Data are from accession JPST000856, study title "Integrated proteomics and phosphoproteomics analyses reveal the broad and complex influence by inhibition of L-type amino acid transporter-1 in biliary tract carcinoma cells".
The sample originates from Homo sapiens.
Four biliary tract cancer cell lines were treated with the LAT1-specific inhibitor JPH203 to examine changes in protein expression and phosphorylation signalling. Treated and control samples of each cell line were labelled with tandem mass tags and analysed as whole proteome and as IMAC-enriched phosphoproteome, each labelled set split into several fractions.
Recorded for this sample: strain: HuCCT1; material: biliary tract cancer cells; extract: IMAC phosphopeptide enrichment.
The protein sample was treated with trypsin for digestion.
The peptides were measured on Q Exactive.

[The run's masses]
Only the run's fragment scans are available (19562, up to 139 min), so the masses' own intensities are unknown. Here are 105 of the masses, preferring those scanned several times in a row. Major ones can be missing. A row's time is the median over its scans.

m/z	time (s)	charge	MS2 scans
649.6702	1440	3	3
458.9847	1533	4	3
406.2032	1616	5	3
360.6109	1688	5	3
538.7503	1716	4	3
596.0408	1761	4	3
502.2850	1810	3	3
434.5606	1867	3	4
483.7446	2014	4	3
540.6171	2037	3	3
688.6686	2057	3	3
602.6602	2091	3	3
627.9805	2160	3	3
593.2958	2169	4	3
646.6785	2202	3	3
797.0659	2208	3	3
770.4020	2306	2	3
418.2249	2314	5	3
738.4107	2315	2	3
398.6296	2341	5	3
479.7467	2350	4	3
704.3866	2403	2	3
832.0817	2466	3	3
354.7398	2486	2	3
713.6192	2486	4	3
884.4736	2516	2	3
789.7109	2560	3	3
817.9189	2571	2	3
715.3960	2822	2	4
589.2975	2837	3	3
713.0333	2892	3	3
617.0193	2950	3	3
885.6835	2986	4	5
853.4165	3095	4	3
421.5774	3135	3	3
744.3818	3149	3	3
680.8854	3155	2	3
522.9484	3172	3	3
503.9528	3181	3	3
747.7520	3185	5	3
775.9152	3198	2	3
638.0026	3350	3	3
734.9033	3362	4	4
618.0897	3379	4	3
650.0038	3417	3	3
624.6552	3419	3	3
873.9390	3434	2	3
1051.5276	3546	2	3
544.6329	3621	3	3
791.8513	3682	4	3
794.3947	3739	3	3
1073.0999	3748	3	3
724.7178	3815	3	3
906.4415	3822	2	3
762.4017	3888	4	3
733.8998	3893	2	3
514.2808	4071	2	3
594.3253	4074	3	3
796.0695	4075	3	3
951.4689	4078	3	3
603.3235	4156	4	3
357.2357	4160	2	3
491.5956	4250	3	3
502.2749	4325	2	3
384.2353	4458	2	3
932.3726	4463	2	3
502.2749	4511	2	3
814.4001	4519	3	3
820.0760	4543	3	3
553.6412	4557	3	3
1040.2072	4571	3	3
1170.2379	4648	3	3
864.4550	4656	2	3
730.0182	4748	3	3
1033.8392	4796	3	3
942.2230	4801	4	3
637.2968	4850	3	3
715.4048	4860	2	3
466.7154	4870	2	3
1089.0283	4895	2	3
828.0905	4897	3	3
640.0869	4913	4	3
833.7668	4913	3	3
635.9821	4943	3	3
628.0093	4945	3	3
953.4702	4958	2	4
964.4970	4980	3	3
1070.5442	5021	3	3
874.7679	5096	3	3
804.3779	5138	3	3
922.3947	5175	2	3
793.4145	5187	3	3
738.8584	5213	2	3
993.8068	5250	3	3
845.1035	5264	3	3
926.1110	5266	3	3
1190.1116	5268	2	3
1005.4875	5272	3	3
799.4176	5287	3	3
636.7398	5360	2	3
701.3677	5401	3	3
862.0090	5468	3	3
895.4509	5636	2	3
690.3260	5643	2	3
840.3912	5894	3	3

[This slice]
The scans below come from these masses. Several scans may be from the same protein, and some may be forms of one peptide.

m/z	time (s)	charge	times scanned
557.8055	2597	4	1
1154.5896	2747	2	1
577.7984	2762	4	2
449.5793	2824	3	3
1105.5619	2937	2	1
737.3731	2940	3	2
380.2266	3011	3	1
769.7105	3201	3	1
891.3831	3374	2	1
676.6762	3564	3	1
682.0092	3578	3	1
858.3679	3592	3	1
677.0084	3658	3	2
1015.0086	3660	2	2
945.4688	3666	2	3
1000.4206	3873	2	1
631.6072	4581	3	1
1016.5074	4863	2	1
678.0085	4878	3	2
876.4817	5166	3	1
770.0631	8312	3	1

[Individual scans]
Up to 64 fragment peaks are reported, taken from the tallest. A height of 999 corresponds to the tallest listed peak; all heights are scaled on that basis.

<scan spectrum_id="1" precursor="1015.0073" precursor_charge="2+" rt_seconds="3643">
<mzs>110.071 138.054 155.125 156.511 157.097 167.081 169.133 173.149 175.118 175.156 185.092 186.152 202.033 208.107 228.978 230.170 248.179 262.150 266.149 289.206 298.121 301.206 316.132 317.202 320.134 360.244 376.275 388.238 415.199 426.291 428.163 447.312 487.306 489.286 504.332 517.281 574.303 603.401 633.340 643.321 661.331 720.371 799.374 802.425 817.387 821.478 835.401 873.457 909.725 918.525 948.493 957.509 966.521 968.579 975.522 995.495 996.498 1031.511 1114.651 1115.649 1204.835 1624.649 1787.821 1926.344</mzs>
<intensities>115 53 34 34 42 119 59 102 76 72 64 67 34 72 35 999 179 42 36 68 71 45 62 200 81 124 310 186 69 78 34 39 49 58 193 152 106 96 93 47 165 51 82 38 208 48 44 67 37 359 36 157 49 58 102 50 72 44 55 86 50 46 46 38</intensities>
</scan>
Peaks accounted for:
- y1 +K(+229.16), 376.275
- y2 +Q, 504.332
- y3 +V, 603.401
- y5 +SM, 821.478
- y6 +P, 918.525
- y8 +PV, 1114.651
- b1 +(+229.16)-S, 317.202
- b2 +A, 388.238
- b3 +Q(+0.98), 517.281
- b4 +G, 574.303
- y2-NH3, 487.306
- b5-H3PO4, 643.321
- b7-H3PO4, 817.387
- a1, 289.206
- a2, 360.244
- a3, 489.286
- internal PSM-H2O, 298.121
- internal PSM, 316.132
- internal VPSM, 415.199
- tag ion, 230.170
Peptide: (+229.16)-SAQ(+0.98)GS(+79.97)SSPVPSMVQK(+229.16)
Reliability: very likely, 90%
Next best: none in contention
Protein: Nuclear pore complex protein Nup214 (NUP214, P35658)

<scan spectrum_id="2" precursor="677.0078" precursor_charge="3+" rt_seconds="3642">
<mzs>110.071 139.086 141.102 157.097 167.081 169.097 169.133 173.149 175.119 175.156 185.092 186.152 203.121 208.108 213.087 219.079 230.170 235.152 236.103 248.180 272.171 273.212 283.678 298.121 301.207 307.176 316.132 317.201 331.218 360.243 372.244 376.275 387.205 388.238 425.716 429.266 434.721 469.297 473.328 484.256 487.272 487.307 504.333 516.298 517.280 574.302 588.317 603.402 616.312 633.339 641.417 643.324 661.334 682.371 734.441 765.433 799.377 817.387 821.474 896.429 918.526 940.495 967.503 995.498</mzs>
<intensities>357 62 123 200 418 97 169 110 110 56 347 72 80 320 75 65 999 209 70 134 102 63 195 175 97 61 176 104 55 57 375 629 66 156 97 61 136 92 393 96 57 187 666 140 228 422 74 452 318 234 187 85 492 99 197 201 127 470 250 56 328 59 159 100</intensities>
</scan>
The same neutral mass as scan 1, at another charge and at about the same time. Recurring here: scan 1's b2, b3, b4, y1, y2, y3, y5 and y6.
Peaks accounted for:
- y1 +K(+229.16), 376.275
- y2 +Q, 504.333
- y3 +V, 603.402
- y4 +M, 734.441
- y5 +S, 821.474
- y6 +P, 918.526
- b1 +(+229.16)-S, 317.201
- b2 +A, 388.238
- b3 +Q(+0.98), 517.280
- b4 +G, 574.302
- y2-NH3, 487.307
- b5-H3PO4, 643.324
- b7-H3PO4, 817.387
- a2, 360.243
- internal PSM-H2O, 298.121
- internal PSM, 316.132
- tag ion, 230.170
Peptide: (+229.16)-SAQ(+0.98)GS(+79.97)SSPVPSMVQK(+229.16)
Reliability: very likely, 90%
Next best: none in contention
Protein: Nuclear pore complex protein Nup214 (NUP214, P35658)

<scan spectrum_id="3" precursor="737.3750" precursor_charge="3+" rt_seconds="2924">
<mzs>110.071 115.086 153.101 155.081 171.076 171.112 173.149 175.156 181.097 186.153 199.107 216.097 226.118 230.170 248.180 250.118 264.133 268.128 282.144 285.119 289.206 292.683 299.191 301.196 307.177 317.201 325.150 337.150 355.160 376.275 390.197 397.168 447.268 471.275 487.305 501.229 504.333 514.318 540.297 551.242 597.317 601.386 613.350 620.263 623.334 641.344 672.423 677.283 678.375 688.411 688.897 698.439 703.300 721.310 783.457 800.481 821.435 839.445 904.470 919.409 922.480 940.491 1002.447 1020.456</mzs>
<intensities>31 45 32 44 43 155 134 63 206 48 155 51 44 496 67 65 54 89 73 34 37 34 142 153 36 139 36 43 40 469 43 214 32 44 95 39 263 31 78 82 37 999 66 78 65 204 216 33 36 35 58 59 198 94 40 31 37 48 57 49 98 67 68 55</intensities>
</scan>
Peaks accounted for:
- y1 +K(+229.16), 376.275
- y2 +Q, 504.333
- y3 +P, 601.386
- y3(2+), 301.196
- y4 +A, 672.423
- y5 +Q, 800.481
- b1 +(+229.16)-S(+79.97), 397.168
- b3 +PG, 551.242
- y2-NH3, 487.305
- y3-NH3(2+), 292.683
- y5-NH3, 783.457
- y14-H2O(2+), 821.435
- b4-H3PO4, 540.297
- b4-H2O, 620.263
- b5-H3PO4, 641.344
- b5-H2O, 721.310
- b7-H3PO4, 839.445
- b7-H2O, 919.409
- b8-H3PO4, 940.491
- b8-H2O, 1020.456
- internal PG, 155.081
- internal TP-CO, 171.112
- internal TP-H2O, 181.097
- internal TP, 199.107
- internal SQ, 216.097
- internal PQ, 226.118
- internal PTSSQ, 501.229
- tag ion, 230.170
Peptide: (+229.16)-S(+79.97)PGSTPTTPTSSQAPQK(+229.16)
Reliability: toss-up, 60%
Next best: (+229.16)-SPGST(+79.97)PTTPTSSQAPQK(+229.16) [long shot, 20%]; (+229.16)-SPGS(+79.97)TPTTPTSSQAPQK(+229.16) [long shot, 15%]
Positional isomers that this scan does not fully resolve.
Protein: Nuclear pore complex protein Nup214 (NUP214, P35658)

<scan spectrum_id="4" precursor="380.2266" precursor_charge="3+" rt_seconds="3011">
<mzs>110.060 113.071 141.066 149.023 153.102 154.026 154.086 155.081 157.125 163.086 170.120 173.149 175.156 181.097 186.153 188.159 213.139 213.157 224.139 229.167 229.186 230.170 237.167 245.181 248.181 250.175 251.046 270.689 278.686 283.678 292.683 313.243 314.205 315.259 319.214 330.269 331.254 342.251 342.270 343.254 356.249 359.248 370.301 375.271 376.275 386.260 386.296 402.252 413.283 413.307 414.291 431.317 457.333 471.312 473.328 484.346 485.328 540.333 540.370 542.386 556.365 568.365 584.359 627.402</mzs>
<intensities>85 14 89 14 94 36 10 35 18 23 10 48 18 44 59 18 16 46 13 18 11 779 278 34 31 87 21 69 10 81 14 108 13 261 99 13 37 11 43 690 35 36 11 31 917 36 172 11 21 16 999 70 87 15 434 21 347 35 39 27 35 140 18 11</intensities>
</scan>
Peaks accounted for: nothing assigned
Peptide: none found

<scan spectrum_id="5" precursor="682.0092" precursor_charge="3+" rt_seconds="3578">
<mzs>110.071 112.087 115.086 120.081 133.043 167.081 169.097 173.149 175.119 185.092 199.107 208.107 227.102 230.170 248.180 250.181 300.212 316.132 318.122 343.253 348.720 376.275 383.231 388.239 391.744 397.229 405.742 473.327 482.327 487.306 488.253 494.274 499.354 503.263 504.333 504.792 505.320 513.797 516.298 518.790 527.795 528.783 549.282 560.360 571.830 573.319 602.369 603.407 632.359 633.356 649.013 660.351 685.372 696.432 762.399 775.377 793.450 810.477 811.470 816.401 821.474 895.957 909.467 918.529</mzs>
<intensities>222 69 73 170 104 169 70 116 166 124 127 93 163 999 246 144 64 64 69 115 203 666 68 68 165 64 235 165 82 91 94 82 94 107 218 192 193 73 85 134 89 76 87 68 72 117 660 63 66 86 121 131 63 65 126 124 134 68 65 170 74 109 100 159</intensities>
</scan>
Peaks accounted for:
- y1 +K(+229.16), 376.275
- y2 +E, 505.320
- y3 +P, 602.369
- y4 +C(+57.02), 762.399
- y5 +F, 909.467
- b1 +(+229.16)-L, 343.253
- b2 +R, 499.354
- b2(2+), 250.181
- y2-H2O, 487.306
- b2-NH3, 482.327
- b4-H3PO4, 696.432
- b4-H3PO4(2+), 348.720
- b5-H3PO4, 810.477
- b5-H3PO4(2+), 405.742
- b7-H3PO4(2+), 518.790
- parent-H3PO4(3+), 649.013
- immonium R-NH3, 112.087
- immonium F, 120.081
- immonium C(cam), 133.043
- tag ion, 230.170
Peptide: (+229.16)-LRQS(+79.97)NPEFC(+57.02)PEK(+229.16) isolated at M+1
Reliability: very likely, 90%
Next best: none in contention

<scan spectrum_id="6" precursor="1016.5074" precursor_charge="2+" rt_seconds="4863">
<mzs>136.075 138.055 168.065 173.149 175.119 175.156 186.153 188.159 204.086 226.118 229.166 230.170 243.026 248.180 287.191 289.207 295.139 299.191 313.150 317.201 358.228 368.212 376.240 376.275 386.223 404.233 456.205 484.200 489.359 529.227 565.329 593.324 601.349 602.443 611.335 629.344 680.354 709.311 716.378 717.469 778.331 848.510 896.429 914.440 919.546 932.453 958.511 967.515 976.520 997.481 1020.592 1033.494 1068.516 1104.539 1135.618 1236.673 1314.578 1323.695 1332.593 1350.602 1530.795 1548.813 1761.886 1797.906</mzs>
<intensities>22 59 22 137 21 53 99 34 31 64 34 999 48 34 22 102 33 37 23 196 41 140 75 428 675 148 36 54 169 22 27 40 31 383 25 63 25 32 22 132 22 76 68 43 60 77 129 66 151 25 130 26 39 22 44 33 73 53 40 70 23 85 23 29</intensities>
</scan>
Peaks accounted for:
- y1 +K(+229.16), 376.275
- y2 +L, 489.359
- y3 +L, 602.443
- y4 +D, 717.469
- y5 +M, 848.510
- y6 +A, 919.546
- y7 +T, 1020.592
- y8 +D, 1135.618
- y9 +T, 1236.673
- y10 +S, 1323.695
- y12 +PQ, 1548.813
- b1 +(+229.16)-S, 317.201
- b2 +S(+79.97), 484.200
- b4 +PQ, 709.311
- y12-H2O, 1530.795
- b2-H3PO4, 386.223
- b4-H3PO4, 611.335
- b5-H2O, 778.331
- b7-H3PO4, 914.440
- b11-H3PO4, 1332.593
- a1, 289.207
- a2, 456.205
- parent-H3PO4(2+), 967.515
- internal PQ, 226.118
- internal PQS-H2O, 295.139
- internal PQS, 313.150
- internal PQSTD, 529.227
- tag ion, 230.170
Peptide: (+229.16)-SS(+79.97)PQSTDTAMDLLK(+229.16)
Reliability: near certain, 98%
Next best: none in contention
Protein: HMG domain-containing protein 4 (HMGXB4, Q9UGU5)

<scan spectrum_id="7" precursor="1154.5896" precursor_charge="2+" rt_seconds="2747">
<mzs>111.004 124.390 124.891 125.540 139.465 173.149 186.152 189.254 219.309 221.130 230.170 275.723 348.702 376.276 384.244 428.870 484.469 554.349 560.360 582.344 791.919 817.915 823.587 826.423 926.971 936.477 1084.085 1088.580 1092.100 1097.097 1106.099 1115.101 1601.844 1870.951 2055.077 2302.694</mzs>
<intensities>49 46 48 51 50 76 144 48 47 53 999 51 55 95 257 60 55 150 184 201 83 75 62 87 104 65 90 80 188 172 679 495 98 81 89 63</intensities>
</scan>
Peaks accounted for:
- y1 +K(+229.16), 376.276
- y3 +PS, 560.360
- b2 +(+229.16)-PG, 384.244
- b4 +PT, 582.344
- a4, 554.349
- tag ion, 230.170
Peptide: (+229.16)-PGPTPSGTNVGSSGRS(+79.97)PSK(+229.16)
Reliability: long shot, 35%
Next best: (+229.16)-PGPTPS(+79.97)GTNVGSSGRSPSK(+229.16) [long shot, 10%]; (+229.16)-PGPTPSGTNVGS(+79.97)SGRSPSK(+229.16) [long shot, 5%]; (+229.16)-PGPTPSGTNVGSS(+79.97)GRSPSK(+229.16) [long shot, 5%]
Positional isomers that this scan does not fully resolve.
Protein: Protein transport protein Sec61 subunit beta (SEC61B, P60468), if the peptide is right

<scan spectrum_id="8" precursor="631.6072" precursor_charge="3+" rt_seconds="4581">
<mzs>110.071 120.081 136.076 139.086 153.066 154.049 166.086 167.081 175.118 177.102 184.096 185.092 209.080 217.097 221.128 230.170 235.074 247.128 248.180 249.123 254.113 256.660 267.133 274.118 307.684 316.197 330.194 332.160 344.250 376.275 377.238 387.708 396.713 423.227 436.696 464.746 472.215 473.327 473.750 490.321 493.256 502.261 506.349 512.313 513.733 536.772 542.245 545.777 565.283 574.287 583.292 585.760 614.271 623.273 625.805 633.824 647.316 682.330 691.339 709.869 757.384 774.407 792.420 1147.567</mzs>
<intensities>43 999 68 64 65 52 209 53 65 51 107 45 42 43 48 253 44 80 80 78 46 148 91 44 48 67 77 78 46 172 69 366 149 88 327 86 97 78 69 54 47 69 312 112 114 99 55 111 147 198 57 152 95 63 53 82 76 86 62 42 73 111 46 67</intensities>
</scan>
Peaks accounted for:
- y1 +F, 166.086
- y2 +T, 267.133
- b5(2+), 436.696
- b6(2+) +A, 472.215
- b10(2+), 623.273
- y2-H2O, 249.123
- b3-H3PO4, 512.313
- b3-H3PO4(2+), 256.660
- b4-H3PO4(2+), 330.194
- b5-H3PO4, 774.407
- b5-H3PO4(2+), 387.708
- b6-H3PO4(2+), 423.227
- b7-H3PO4(2+), 473.750
- b7-H2O(2+), 513.733
- b8-H3PO4(2+), 502.261
- b8-H2O(2+), 542.245
- b9-H3PO4(2+), 545.777
- b9-H2O(2+), 585.760
- b10-H3PO4, 1147.567
- b10-H3PO4(2+), 574.287
- b10-H2O(2+), 614.271
- b12-H3PO4(2+), 691.339
- internal SM(+15.99), 235.074
- immonium F, 120.081
- tag ion, 230.170
Peptide: (+229.16)-RGS(+79.97)FDATGSGFSM(+15.99)TF
Reliability: near certain, 99%
Next best: none in contention
Protein: Plectin (PLEC, Q15149)

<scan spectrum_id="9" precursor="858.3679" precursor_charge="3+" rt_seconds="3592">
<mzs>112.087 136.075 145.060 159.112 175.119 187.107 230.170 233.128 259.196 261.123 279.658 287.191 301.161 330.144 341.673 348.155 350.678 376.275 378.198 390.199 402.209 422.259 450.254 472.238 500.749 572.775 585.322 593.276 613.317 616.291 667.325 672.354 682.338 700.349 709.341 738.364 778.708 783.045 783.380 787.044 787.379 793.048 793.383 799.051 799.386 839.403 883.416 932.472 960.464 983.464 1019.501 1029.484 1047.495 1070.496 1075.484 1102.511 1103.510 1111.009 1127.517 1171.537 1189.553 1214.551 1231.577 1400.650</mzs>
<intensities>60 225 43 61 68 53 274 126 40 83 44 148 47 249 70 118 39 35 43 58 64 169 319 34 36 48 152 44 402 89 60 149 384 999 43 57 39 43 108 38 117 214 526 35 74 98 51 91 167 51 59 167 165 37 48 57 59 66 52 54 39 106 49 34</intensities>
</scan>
Peaks accounted for:
- y1 +R, 175.119
- b1 +(+229.16)-G, 287.191
- b2 +Y, 450.254
- b3 +Y, 613.317
- b4 +S, 700.349
- b6 +PY, 960.464
- b7 +S, 1047.495
- y3-H3PO4, 301.161
- y4-H3PO4, 402.209
- y5-H3PO4(2+), 279.658
- b4-H2O, 682.338
- b7-H2O, 1029.484
- a1, 259.196
- a2, 422.259
- a3, 585.322
- a4, 672.354
- a6, 932.472
- a7, 1019.501
- internal SG, 145.060
- internal SV-CO, 159.112
- internal SV, 187.107
- internal PY-CO, 233.128
- internal PY, 261.123
- internal YSP-H2O, 330.144
- internal YSP, 348.155
- immonium R-NH3, 112.087
- immonium Y, 136.075
- tag ion, 230.170
Peptide: (+229.16)-GYYSPYSVSGSGSTAGS(+79.97)RTGS(+79.97)R
Reliability: long shot, 20%
Next best: (+229.16)-GYYSPYSVS(+79.97)GSGSTAGSRTGS(+79.97)R [long shot, 15%]; (+229.16)-GYYSPYSVSGSGS(+79.97)TAGSRTGS(+79.97)R [long shot, 10%]; (+229.16)-GYYSPYSVSGS(+79.97)GSTAGSRTGS(+79.97)R [long shot, 10%]
Positional isomers that this scan does not fully resolve.
Protein: Plectin (PLEC, Q15149), if the peptide is right

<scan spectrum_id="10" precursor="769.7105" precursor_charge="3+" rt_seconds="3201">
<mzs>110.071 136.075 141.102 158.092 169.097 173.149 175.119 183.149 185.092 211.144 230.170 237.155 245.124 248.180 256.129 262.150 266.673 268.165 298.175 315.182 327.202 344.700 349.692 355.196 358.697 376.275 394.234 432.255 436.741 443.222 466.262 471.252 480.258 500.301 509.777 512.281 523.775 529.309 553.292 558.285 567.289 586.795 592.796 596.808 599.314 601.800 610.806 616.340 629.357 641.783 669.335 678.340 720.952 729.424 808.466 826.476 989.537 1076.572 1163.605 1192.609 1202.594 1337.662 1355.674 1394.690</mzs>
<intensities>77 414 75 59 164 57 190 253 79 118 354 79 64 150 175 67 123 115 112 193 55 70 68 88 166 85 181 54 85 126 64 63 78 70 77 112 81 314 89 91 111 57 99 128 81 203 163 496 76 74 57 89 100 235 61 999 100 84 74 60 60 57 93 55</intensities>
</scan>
Peaks accounted for:
- y1 +R, 175.119
- y2 +S, 262.150
- y4 +AV, 432.255
- y5 +P, 529.309
- y6 +S, 616.340
- y7 +I, 729.424
- y8 +P, 826.476
- y9 +Y, 989.537
- y10 +S, 1076.572
- y11 +S, 1163.605
- y13 +SS, 1337.662
- y13(2+), 669.335
- y14 +G, 1394.690
- b2(2+) +(+229.16)-SR, 237.155
- y1-NH3, 158.092
- y2-NH3, 245.124
- y5-NH3, 512.281
- y6-NH3, 599.314
- y8-H2O, 808.466
- b4-H3PO4, 629.357
- b4-H3PO4(2+), 315.182
- b5-H3PO4(2+), 358.697
- b7-H3PO4(2+), 436.741
- b8-H3PO4(2+), 480.258
- b9-H3PO4(2+), 523.775
- b10-H3PO4(2+), 567.289
- b11-H3PO4(2+), 610.806
- internal PA-CO, 141.102
- internal PA, 169.097
- internal PI-CO, 183.149
- internal SP, 185.092
- internal PI, 211.144
- internal SPA, 256.129
- internal PAV, 268.165
- internal PIS, 298.175
- internal SPAV, 355.196
- internal PISPA, 466.262
- immonium Y, 136.075
- tag ion, 230.170
Peptide: (+229.16)-SRSS(+79.97)SVGSSSSYPISPAVSR
Reliability: toss-up, 60%
Next best: (+229.16)-SRS(+79.97)SSVGSSSSYPISPAVSR [long shot, 20%]; (+229.16)-S(+79.97)RSSSVGSSSSYPISPAVSR [long shot, 10%]
Positional isomers that this scan does not fully resolve.
Protein: Plectin (PLEC, Q15149)

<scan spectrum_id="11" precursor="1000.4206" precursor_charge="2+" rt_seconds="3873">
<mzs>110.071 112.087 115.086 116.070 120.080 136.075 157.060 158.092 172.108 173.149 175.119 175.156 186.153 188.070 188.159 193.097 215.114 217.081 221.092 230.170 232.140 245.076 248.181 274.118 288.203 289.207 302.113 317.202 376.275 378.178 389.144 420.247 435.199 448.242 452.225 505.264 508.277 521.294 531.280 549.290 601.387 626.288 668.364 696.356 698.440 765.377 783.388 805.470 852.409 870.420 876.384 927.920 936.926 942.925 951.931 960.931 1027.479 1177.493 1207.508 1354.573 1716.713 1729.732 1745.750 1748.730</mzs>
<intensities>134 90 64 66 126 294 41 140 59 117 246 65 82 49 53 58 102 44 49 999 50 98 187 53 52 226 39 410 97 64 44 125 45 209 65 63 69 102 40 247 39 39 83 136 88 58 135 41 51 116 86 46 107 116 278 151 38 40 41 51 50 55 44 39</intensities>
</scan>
Peaks accounted for:
- y1 +R, 175.119
- y2 +G, 232.140
- y4 +GY, 452.225
- y6 +SS, 626.288
- y8 +YS, 876.384
- b1 +(+229.16)-S, 317.202
- b2 +M, 448.242
- b3 +T, 549.290
- b4 +F, 696.356
- b5 +S, 783.388
- b6 +S, 870.420
- y1-NH3, 158.092
- y2-NH3, 215.114
- y3-NH3, 378.178
- y4-NH3, 435.199
- b3-H2O, 531.280
- b5-H2O, 765.377
- b6-H2O, 852.409
- a1, 289.207
- a2, 420.247
- a3, 521.294
- a4, 668.364
- internal GY-CO, 193.097
- internal GY, 221.092
- immonium R-NH3, 112.087
- immonium F, 120.080
- immonium Y, 136.075
- tag ion, 230.170
Peptide: (+229.16)-SMTFSSSS(+79.97)YSSSGYGR
Reliability: toss-up, 50%
Next best: (+229.16)-SMTFSSS(+79.97)SYSSSGYGR [toss-up, 45%]
Positional isomers that this scan does not fully resolve.
Protein: Plectin (PLEC, Q15149)

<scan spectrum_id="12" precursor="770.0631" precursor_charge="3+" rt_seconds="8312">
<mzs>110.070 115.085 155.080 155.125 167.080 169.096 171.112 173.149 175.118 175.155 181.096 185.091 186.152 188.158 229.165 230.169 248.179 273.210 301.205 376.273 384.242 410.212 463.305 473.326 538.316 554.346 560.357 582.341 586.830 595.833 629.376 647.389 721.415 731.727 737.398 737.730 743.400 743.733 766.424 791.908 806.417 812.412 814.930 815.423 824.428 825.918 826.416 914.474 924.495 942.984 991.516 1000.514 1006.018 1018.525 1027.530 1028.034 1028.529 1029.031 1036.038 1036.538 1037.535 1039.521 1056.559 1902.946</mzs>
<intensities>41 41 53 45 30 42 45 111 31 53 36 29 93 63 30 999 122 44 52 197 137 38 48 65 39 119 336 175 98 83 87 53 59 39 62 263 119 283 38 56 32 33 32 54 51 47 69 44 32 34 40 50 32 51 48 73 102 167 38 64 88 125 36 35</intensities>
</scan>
Peaks accounted for:
- y1 +K(+229.16), 376.273
- y2 +S, 463.305
- y3 +P, 560.357
- y4 +S, 647.389
- b2 +(+229.16)-PG, 384.242
- b4 +PT, 582.341
- b6 +PS, 766.424
- b8 +GT, 924.495
- y4-H2O, 629.376
- y10-H3PO4(2+), 586.830
- y15-H3PO4(2+), 814.930
- b16-H3PO4(2+), 825.918
- a4, 554.346
- parent-H3PO4(3+), 737.398
- tag ion, 230.169
- b16-H3PO4(2+) isotope, 826.416
Peptide: (+229.16)-PGPTPSGTNVGSS(+79.97)GRSPSK(+229.16)
Reliability: long shot, 35%
Next best: (+229.16)-PGPTPSGTNVGS(+79.97)SGRSPSK(+229.16) [long shot, 35%]; (+229.16)-PGPTPSGTNVGSSGRS(+79.97)PSK(+229.16) [long shot, 25%]
Positional isomers that this scan does not fully resolve.
Protein: Protein transport protein Sec61 subunit beta (SEC61B, P60468)

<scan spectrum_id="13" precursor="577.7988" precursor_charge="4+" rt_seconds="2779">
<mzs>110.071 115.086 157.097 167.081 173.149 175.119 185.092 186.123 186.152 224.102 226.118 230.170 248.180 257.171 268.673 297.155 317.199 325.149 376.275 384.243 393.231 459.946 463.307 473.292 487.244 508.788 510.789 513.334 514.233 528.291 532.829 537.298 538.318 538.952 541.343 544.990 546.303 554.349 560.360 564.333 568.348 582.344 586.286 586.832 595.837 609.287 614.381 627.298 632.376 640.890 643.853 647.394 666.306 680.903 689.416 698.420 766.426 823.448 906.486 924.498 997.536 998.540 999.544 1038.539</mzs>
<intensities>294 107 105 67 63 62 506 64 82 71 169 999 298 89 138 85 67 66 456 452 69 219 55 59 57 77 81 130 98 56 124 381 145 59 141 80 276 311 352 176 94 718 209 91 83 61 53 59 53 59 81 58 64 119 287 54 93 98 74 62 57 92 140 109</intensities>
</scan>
Peaks accounted for:
- y1 +K(+229.16), 376.275
- y2 +S, 463.307
- y3 +P, 560.360
- y4 +S, 647.394
- y9(2+), 586.286
- b2 +(+229.16)-PG, 384.243
- b4 +PT, 582.344
- b6 +PS, 766.426
- b7 +G, 823.448
- b8 +T, 924.498
- b9 +N, 1038.539
- y8-H3PO4(2+), 508.788
- y9-H3PO4(2+), 537.298
- y10-H3PO4(2+), 586.832
- y11-H3PO4(2+), 643.853
- b4-H2O, 564.333
- b8-H2O, 906.486
- a4, 554.349
- tag ion, 230.170
Peptide: (+229.16)-PGPTPSGTNVGS(+79.97)SGRSPSK(+229.16)
Reliability: toss-up, 50%
Next best: (+229.16)-PGPTPSGTNVGSS(+79.97)GRSPSK(+229.16) [long shot, 25%]; (+229.16)-PGPTPSGTNVGSSGRS(+79.97)PSK(+229.16) [long shot, 25%]
Positional isomers that this scan does not fully resolve.
Protein: Protein transport protein Sec61 subunit beta (SEC61B, P60468)

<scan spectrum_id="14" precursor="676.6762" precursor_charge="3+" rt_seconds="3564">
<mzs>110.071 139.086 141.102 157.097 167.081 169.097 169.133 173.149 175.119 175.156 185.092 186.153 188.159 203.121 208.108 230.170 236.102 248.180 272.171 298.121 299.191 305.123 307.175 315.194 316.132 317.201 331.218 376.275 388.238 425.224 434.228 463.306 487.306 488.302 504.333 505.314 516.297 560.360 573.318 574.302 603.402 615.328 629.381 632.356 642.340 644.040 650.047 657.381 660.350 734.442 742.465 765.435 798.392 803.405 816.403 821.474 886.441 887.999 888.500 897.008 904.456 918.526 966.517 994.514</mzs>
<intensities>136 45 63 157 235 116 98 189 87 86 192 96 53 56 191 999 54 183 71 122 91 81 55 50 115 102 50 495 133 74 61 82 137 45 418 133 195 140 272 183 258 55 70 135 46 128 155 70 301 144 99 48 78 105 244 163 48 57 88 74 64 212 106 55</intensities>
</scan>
Against scan 1, the neutral mass is about 0.99 Da lighter. Shared peaks include scan 1's b1, b2, y1, y2, y3, y5 and y6. Moved by the same mass: that scan's b3 to 516.297, b4 to 573.318.
Peaks accounted for:
- y1 +K(+229.16), 376.275
- y2 +Q, 504.333
- y3 +V, 603.402
- y4 +M, 734.442
- y5 +S, 821.474
- y6 +P, 918.526
- b1 +(+229.16)-S, 317.201
- b2 +A, 388.238
- b3 +Q, 516.297
- b4 +G, 573.318
- b5 +S, 660.350
- y2-NH3, 487.306
- b5-H2O, 642.340
- b7-H3PO4, 816.403
- a3, 488.302
- a5, 632.356
- internal PSM-H2O, 298.121
- internal PSM, 316.132
- tag ion, 230.170
Peptide: (+229.16)-SAQGSSS(+79.97)PVPSMVQK(+229.16)
Reliability: likely, 75%
Next best: (+229.16)-SAQGSS(+79.97)SPVPSMVQK(+229.16) [long shot, 15%]
Positional isomers that this scan does not fully resolve.
Protein: Nuclear pore complex protein Nup214 (NUP214, P35658)

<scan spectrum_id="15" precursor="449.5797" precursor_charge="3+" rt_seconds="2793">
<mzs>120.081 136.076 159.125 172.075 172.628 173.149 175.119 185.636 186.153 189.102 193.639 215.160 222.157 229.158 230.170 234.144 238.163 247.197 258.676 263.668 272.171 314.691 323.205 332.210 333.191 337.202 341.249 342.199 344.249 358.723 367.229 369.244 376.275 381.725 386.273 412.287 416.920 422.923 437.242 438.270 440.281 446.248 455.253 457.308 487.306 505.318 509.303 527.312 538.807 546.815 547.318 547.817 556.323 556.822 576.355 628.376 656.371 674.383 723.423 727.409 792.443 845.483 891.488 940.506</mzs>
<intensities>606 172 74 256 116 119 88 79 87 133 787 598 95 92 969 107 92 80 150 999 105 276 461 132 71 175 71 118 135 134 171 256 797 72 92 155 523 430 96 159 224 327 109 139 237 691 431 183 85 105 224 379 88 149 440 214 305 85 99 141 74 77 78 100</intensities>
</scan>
Peaks accounted for:
- y1 +K(+229.16), 376.275
- y2 +E, 505.318
- y3 +A, 576.355
- y4 +F, 723.423
- b1 +(+229.16)-R, 386.273
- b1(2+), 193.639
- b2 +A, 457.308
- b2(2+), 229.158
- y2-H2O, 487.306
- y5-H3PO4, 792.443
- b2-NH3, 440.281
- b3-H3PO4(2+), 263.668
- b4-H3PO4(2+), 337.202
- b6-H3PO4(2+), 437.242
- parent-H3PO4(3+), 416.920
- immonium F, 120.081
- tag ion, 230.170
Peptide: (+229.16)-RAS(+79.97)FAEK(+229.16)
Reliability: near certain, 99%
Next best: none in contention
Protein: Plectin (PLEC, Q15149)

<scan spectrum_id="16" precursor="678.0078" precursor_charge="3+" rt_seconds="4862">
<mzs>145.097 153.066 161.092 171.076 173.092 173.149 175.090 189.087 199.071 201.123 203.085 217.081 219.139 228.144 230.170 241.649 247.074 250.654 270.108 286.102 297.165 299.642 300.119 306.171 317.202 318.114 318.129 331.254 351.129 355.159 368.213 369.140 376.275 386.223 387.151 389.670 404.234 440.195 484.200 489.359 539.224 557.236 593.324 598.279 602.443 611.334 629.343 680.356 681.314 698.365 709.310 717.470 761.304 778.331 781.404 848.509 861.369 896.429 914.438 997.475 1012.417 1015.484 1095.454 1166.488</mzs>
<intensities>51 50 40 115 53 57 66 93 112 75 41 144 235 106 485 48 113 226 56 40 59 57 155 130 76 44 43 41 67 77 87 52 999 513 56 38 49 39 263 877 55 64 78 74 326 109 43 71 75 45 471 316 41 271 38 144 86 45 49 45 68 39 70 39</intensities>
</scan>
The same neutral mass as scan 6, at another charge and at about the same time. Shared peaks include scan 6's b1, b2, b4, y1, y2, y3, y4 and y5.
Peaks accounted for:
- y1 +K(+229.16), 376.275
- y2 +L, 489.359
- y3 +L, 602.443
- y4 +D, 717.470
- y5 +M, 848.509
- b1 +(+229.16)-S, 317.202
- b2 +S(+79.97), 484.200
- b4 +PQ, 709.310
- b7 +STD, 1012.417
- b2-H3PO4, 386.223
- b4-H3PO4, 611.334
- b5-H3PO4, 698.365
- b5-H2O, 778.331
- b7-H3PO4, 914.438
- b8-H3PO4, 1015.484
- b8-H2O, 1095.454
- b9-H2O, 1166.488
- a4, 681.314
- internal TA-CO, 145.097
- internal ST-CO, 161.092
- internal ST-H2O, 171.076
- internal TA, 173.092
- internal AM-CO, 175.090
- internal ST, 189.087
- internal TD-H2O, 199.071
- internal AM, 203.085
- internal TD, 217.081
- internal MD, 247.074
- internal TDT-H2O, 300.119
- internal AMD, 318.114
- internal TDT, 318.129
- tag ion, 230.170
Peptide: (+229.16)-SS(+79.97)PQSTDTAMDLLK(+229.16)
Reliability: near certain, 98%
Next best: none in contention
Protein: HMG domain-containing protein 4 (HMGXB4, Q9UGU5)

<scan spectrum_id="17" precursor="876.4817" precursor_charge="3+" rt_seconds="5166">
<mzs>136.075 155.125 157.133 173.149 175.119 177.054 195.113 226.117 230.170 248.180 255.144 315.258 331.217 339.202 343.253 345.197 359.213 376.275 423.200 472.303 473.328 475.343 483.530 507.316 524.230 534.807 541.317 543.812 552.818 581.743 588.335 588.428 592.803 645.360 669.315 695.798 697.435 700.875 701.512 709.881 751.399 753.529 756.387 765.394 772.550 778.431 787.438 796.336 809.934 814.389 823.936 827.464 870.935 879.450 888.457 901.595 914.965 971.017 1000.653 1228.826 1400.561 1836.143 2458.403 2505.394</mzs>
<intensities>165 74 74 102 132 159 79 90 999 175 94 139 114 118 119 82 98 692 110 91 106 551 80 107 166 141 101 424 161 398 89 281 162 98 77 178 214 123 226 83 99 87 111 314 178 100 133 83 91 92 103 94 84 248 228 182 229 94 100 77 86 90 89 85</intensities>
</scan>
Peaks accounted for:
- y1 +K(+229.16), 376.275
- y2 +V, 475.343
- y3 +I, 588.428
- y4 +L, 701.512
- y5 +A, 772.550
- y6 +E, 901.595
- y7 +V, 1000.653
- b1 +(+229.16)-E, 359.213
- b6(2+), 592.803
- b10(2+), 814.389
- b6-H3PO4(2+), 543.812
- b9-H3PO4(2+), 700.875
- b10-H3PO4(2+), 765.394
- b12-H3PO4(2+), 879.450
- b13-H3PO4(2+), 914.965
- a1, 331.217
- tag ion, 230.170
Peptide: (+229.16)-ES(+79.97)SK(+229.16)VDANEEVEALIVK(+229.16)
Reliability: toss-up, 45%
Next best: (+229.16)-ESS(+79.97)K(+229.16)VDANEEVEALIVK(+229.16) [toss-up, 45%]
Positional isomers that this scan does not fully resolve.
Protein: Multidrug resistance-associated protein 1 (ABCC1, P33527)

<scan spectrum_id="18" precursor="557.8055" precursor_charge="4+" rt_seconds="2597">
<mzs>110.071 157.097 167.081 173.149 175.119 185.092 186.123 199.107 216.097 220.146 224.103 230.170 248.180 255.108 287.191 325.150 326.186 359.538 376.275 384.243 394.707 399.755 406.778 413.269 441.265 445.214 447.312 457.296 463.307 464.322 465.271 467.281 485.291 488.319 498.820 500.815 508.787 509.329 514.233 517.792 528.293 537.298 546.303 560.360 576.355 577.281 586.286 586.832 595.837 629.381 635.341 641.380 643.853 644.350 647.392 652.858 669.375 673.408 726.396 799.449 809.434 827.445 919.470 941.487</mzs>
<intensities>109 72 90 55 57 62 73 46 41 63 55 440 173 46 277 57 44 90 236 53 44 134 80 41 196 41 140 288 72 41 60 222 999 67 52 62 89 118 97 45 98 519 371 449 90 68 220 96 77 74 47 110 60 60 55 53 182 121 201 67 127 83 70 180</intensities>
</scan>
Peaks accounted for:
- y1 +K(+229.16), 376.275
- y2 +S, 463.307
- y3 +P, 560.360
- y4 +S, 647.392
- y8(2+), 517.792
- y9(2+) +G, 546.303
- y10(2+) +V, 595.837
- y11(2+) +N, 652.858
- b2 +(+229.16)-PG, 384.243
- y4-H2O, 629.381
- y7-H2O(2+), 465.271
- y8-H2O(2+), 508.787
- y9-H2O(2+), 537.298
- y10-H2O(2+), 586.832
- y11-H2O(2+), 643.853
- y11-NH3(2+), 644.350
- tag ion, 230.170
Peptide: (+229.16)-PGPTPSGTNVGSSGRSPSK(+229.16)
Reliability: very likely, 95%
Next best: none in contention
Protein: Protein transport protein Sec61 subunit beta (SEC61B, P60468)

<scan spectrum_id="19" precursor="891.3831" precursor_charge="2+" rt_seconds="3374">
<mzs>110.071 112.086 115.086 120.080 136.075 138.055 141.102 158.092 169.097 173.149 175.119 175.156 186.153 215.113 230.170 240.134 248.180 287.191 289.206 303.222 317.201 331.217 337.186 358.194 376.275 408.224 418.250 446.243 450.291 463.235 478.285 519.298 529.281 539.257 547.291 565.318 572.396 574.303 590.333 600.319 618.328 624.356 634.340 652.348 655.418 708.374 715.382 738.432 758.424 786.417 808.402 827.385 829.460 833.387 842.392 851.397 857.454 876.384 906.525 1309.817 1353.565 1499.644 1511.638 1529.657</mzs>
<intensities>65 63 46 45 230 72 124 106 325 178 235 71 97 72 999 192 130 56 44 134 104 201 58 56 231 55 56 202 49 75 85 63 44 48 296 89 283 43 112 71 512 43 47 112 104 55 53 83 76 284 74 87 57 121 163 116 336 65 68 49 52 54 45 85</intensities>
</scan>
Peaks accounted for:
- y1 +R, 175.119
- y5, 539.257
- y8 +YSS, 876.384
- b1 +(+229.16)-T, 331.217
- b2 +F, 478.285
- b3 +S, 565.318
- b4 +S, 652.348
- y1-NH3, 158.092
- y2-NH3, 215.113
- y13-H3PO4, 1353.565
- b4-H2O, 634.340
- b6-H3PO4, 808.402
- a1, 303.222
- a2, 450.291
- a4, 624.356
- parent-H3PO4(2+), 842.392
- immonium R-NH3, 112.086
- immonium F, 120.080
- immonium Y, 136.075
- tag ion, 230.170
Peptide: (+229.16)-TFSSS(+79.97)SYSSSGYGR
Reliability: toss-up, 45%
Next best: (+229.16)-TFSSSS(+79.97)YSSSGYGR [toss-up, 45%]; (+229.16)-TFSS(+79.97)SSYSSSGYGR [long shot, 5%]
Positional isomers that this scan does not fully resolve.
Protein: Plectin (PLEC, Q15149)

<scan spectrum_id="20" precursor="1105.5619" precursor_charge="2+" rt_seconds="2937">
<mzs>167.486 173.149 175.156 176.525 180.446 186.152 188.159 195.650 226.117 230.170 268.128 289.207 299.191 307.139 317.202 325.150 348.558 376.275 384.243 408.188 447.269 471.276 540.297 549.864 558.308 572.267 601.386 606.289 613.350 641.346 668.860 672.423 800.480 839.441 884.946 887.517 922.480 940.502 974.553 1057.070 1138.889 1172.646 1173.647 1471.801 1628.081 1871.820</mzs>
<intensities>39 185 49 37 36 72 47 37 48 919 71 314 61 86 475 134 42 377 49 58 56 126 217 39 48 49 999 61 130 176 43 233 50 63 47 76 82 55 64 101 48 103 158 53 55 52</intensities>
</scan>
Peaks accounted for:
- y1 +K(+229.16), 376.275
- y3 +PQ, 601.386
- y4 +A, 672.423
- y5 +Q, 800.480
- y6 +S, 887.517
- y7 +S, 974.553
- y9 +PT, 1172.646
- y12 +PTT, 1471.801
- b1 +(+229.16)-S, 317.202
- b3 +PG, 471.276
- b4 +S, 558.308
- b4-H2O, 540.297
- b5-H3PO4, 641.346
- b7-H3PO4, 839.441
- a1, 289.207
- internal PQ, 226.117
- internal PTSSQA, 572.267
- tag ion, 230.170
Peptide: (+229.16)-SPGST(+79.97)PTTPTSSQAPQK(+229.16)
Reliability: very likely, 95%
Next best: none in contention
Protein: Nuclear pore complex protein Nup214 (NUP214, P35658)

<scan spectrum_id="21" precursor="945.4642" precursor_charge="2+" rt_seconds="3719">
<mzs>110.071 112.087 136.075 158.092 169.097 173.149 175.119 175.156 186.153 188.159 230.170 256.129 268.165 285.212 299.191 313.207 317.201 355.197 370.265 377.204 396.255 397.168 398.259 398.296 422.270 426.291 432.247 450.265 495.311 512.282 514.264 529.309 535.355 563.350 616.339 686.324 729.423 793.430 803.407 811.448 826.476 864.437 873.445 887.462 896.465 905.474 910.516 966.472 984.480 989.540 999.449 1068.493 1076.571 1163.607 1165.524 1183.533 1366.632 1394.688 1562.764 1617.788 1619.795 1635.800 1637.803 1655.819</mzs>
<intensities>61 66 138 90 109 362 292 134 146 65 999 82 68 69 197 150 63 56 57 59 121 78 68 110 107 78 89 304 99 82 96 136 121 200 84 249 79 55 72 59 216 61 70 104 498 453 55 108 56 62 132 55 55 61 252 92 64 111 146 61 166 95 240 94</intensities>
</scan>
Peaks accounted for:
- y1 +R, 175.119
- y5, 529.309
- y6 +S, 616.339
- y7 +I, 729.423
- y8 +P, 826.476
- y9 +Y, 989.540
- y10 +S, 1076.571
- y11 +S, 1163.607
- y14 +GSS, 1394.688
- b1 +(+229.16)-S(+79.97), 397.168
- y1-NH3, 158.092
- y5-NH3, 512.282
- b2-H3PO4, 398.259
- b7-H3PO4, 803.407
- b8-H3PO4, 966.472
- internal SPA, 256.129
- internal PAV, 268.165
- internal SPAV, 355.197
- immonium R-NH3, 112.087
- immonium Y, 136.075
- tag ion, 230.170
Peptide: (+229.16)-S(+79.97)VGSSSSYPISPAVSR
Reliability: near certain, 98%
Next best: none in contention
Protein: Plectin (PLEC, Q15149)

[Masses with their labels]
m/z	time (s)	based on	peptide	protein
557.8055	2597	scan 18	(+229.16)-PGPTPSGTNVGSSGRSPSK(+229.16)	SEC61B
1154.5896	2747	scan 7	(+229.16)-PGPTPSGTNVGSSGRS(+79.97)PSK(+229.16) (only a guess)	SEC61B, if the peptide is right
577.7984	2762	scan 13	(+229.16)-PGPTPSGTNVGS(+79.97)SGRSPSK(+229.16) (site uncertain)	SEC61B
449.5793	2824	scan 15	(+229.16)-RAS(+79.97)FAEK(+229.16)	PLEC
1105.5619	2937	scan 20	(+229.16)-SPGST(+79.97)PTTPTSSQAPQK(+229.16)	NUP214
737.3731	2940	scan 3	(+229.16)-S(+79.97)PGSTPTTPTSSQAPQK(+229.16) (site uncertain)	NUP214
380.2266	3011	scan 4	unlabelled	-
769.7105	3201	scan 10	(+229.16)-SRSS(+79.97)SVGSSSSYPISPAVSR (site uncertain)	PLEC
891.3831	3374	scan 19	(+229.16)-TFSSS(+79.97)SYSSSGYGR (site uncertain)	PLEC
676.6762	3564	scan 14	(+229.16)-SAQGSSS(+79.97)PVPSMVQK(+229.16) (site uncertain)	NUP214
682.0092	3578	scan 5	(+229.16)-LRQS(+79.97)NPEFC(+57.02)PEK(+229.16) isolated at M+1	-
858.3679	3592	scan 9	(+229.16)-GYYSPYSVSGSGSTAGS(+79.97)RTGS(+79.97)R (only a guess)	PLEC, if the peptide is right
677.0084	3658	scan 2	(+229.16)-SAQ(+0.98)GS(+79.97)SSPVPSMVQK(+229.16)	NUP214
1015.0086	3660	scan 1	(+229.16)-SAQ(+0.98)GS(+79.97)SSPVPSMVQK(+229.16)	NUP214
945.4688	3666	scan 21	(+229.16)-S(+79.97)VGSSSSYPISPAVSR	PLEC
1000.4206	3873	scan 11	(+229.16)-SMTFSSSS(+79.97)YSSSGYGR (site uncertain)	PLEC
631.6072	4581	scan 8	(+229.16)-RGS(+79.97)FDATGSGFSM(+15.99)TF	PLEC
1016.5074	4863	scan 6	(+229.16)-SS(+79.97)PQSTDTAMDLLK(+229.16)	HMGXB4
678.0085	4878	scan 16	(+229.16)-SS(+79.97)PQSTDTAMDLLK(+229.16)	HMGXB4
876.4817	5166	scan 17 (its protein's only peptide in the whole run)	(+229.16)-ES(+79.97)SK(+229.16)VDANEEVEALIVK(+229.16) (site uncertain)	ABCC1 (rests on one peptide)
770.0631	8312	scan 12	(+229.16)-PGPTPSGTNVGSS(+79.97)GRSPSK(+229.16) (site uncertain)	SEC61B

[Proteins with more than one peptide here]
- Scans 1, 2, 3, 14 and 20: 2 peptides of Nuclear pore complex protein Nup214 (NUP214, P35658). These scans cover residues 430-446 and 651-665 of its 2090 residues.
- Scans 8, 10, 11, 15, 19 and 21: 6 peptides of Plectin (PLEC, Q15149). These scans cover residues 1719-1725, 4382-4401 and 4640-4666 of its 4684 residues. Scan 9 may belong here too.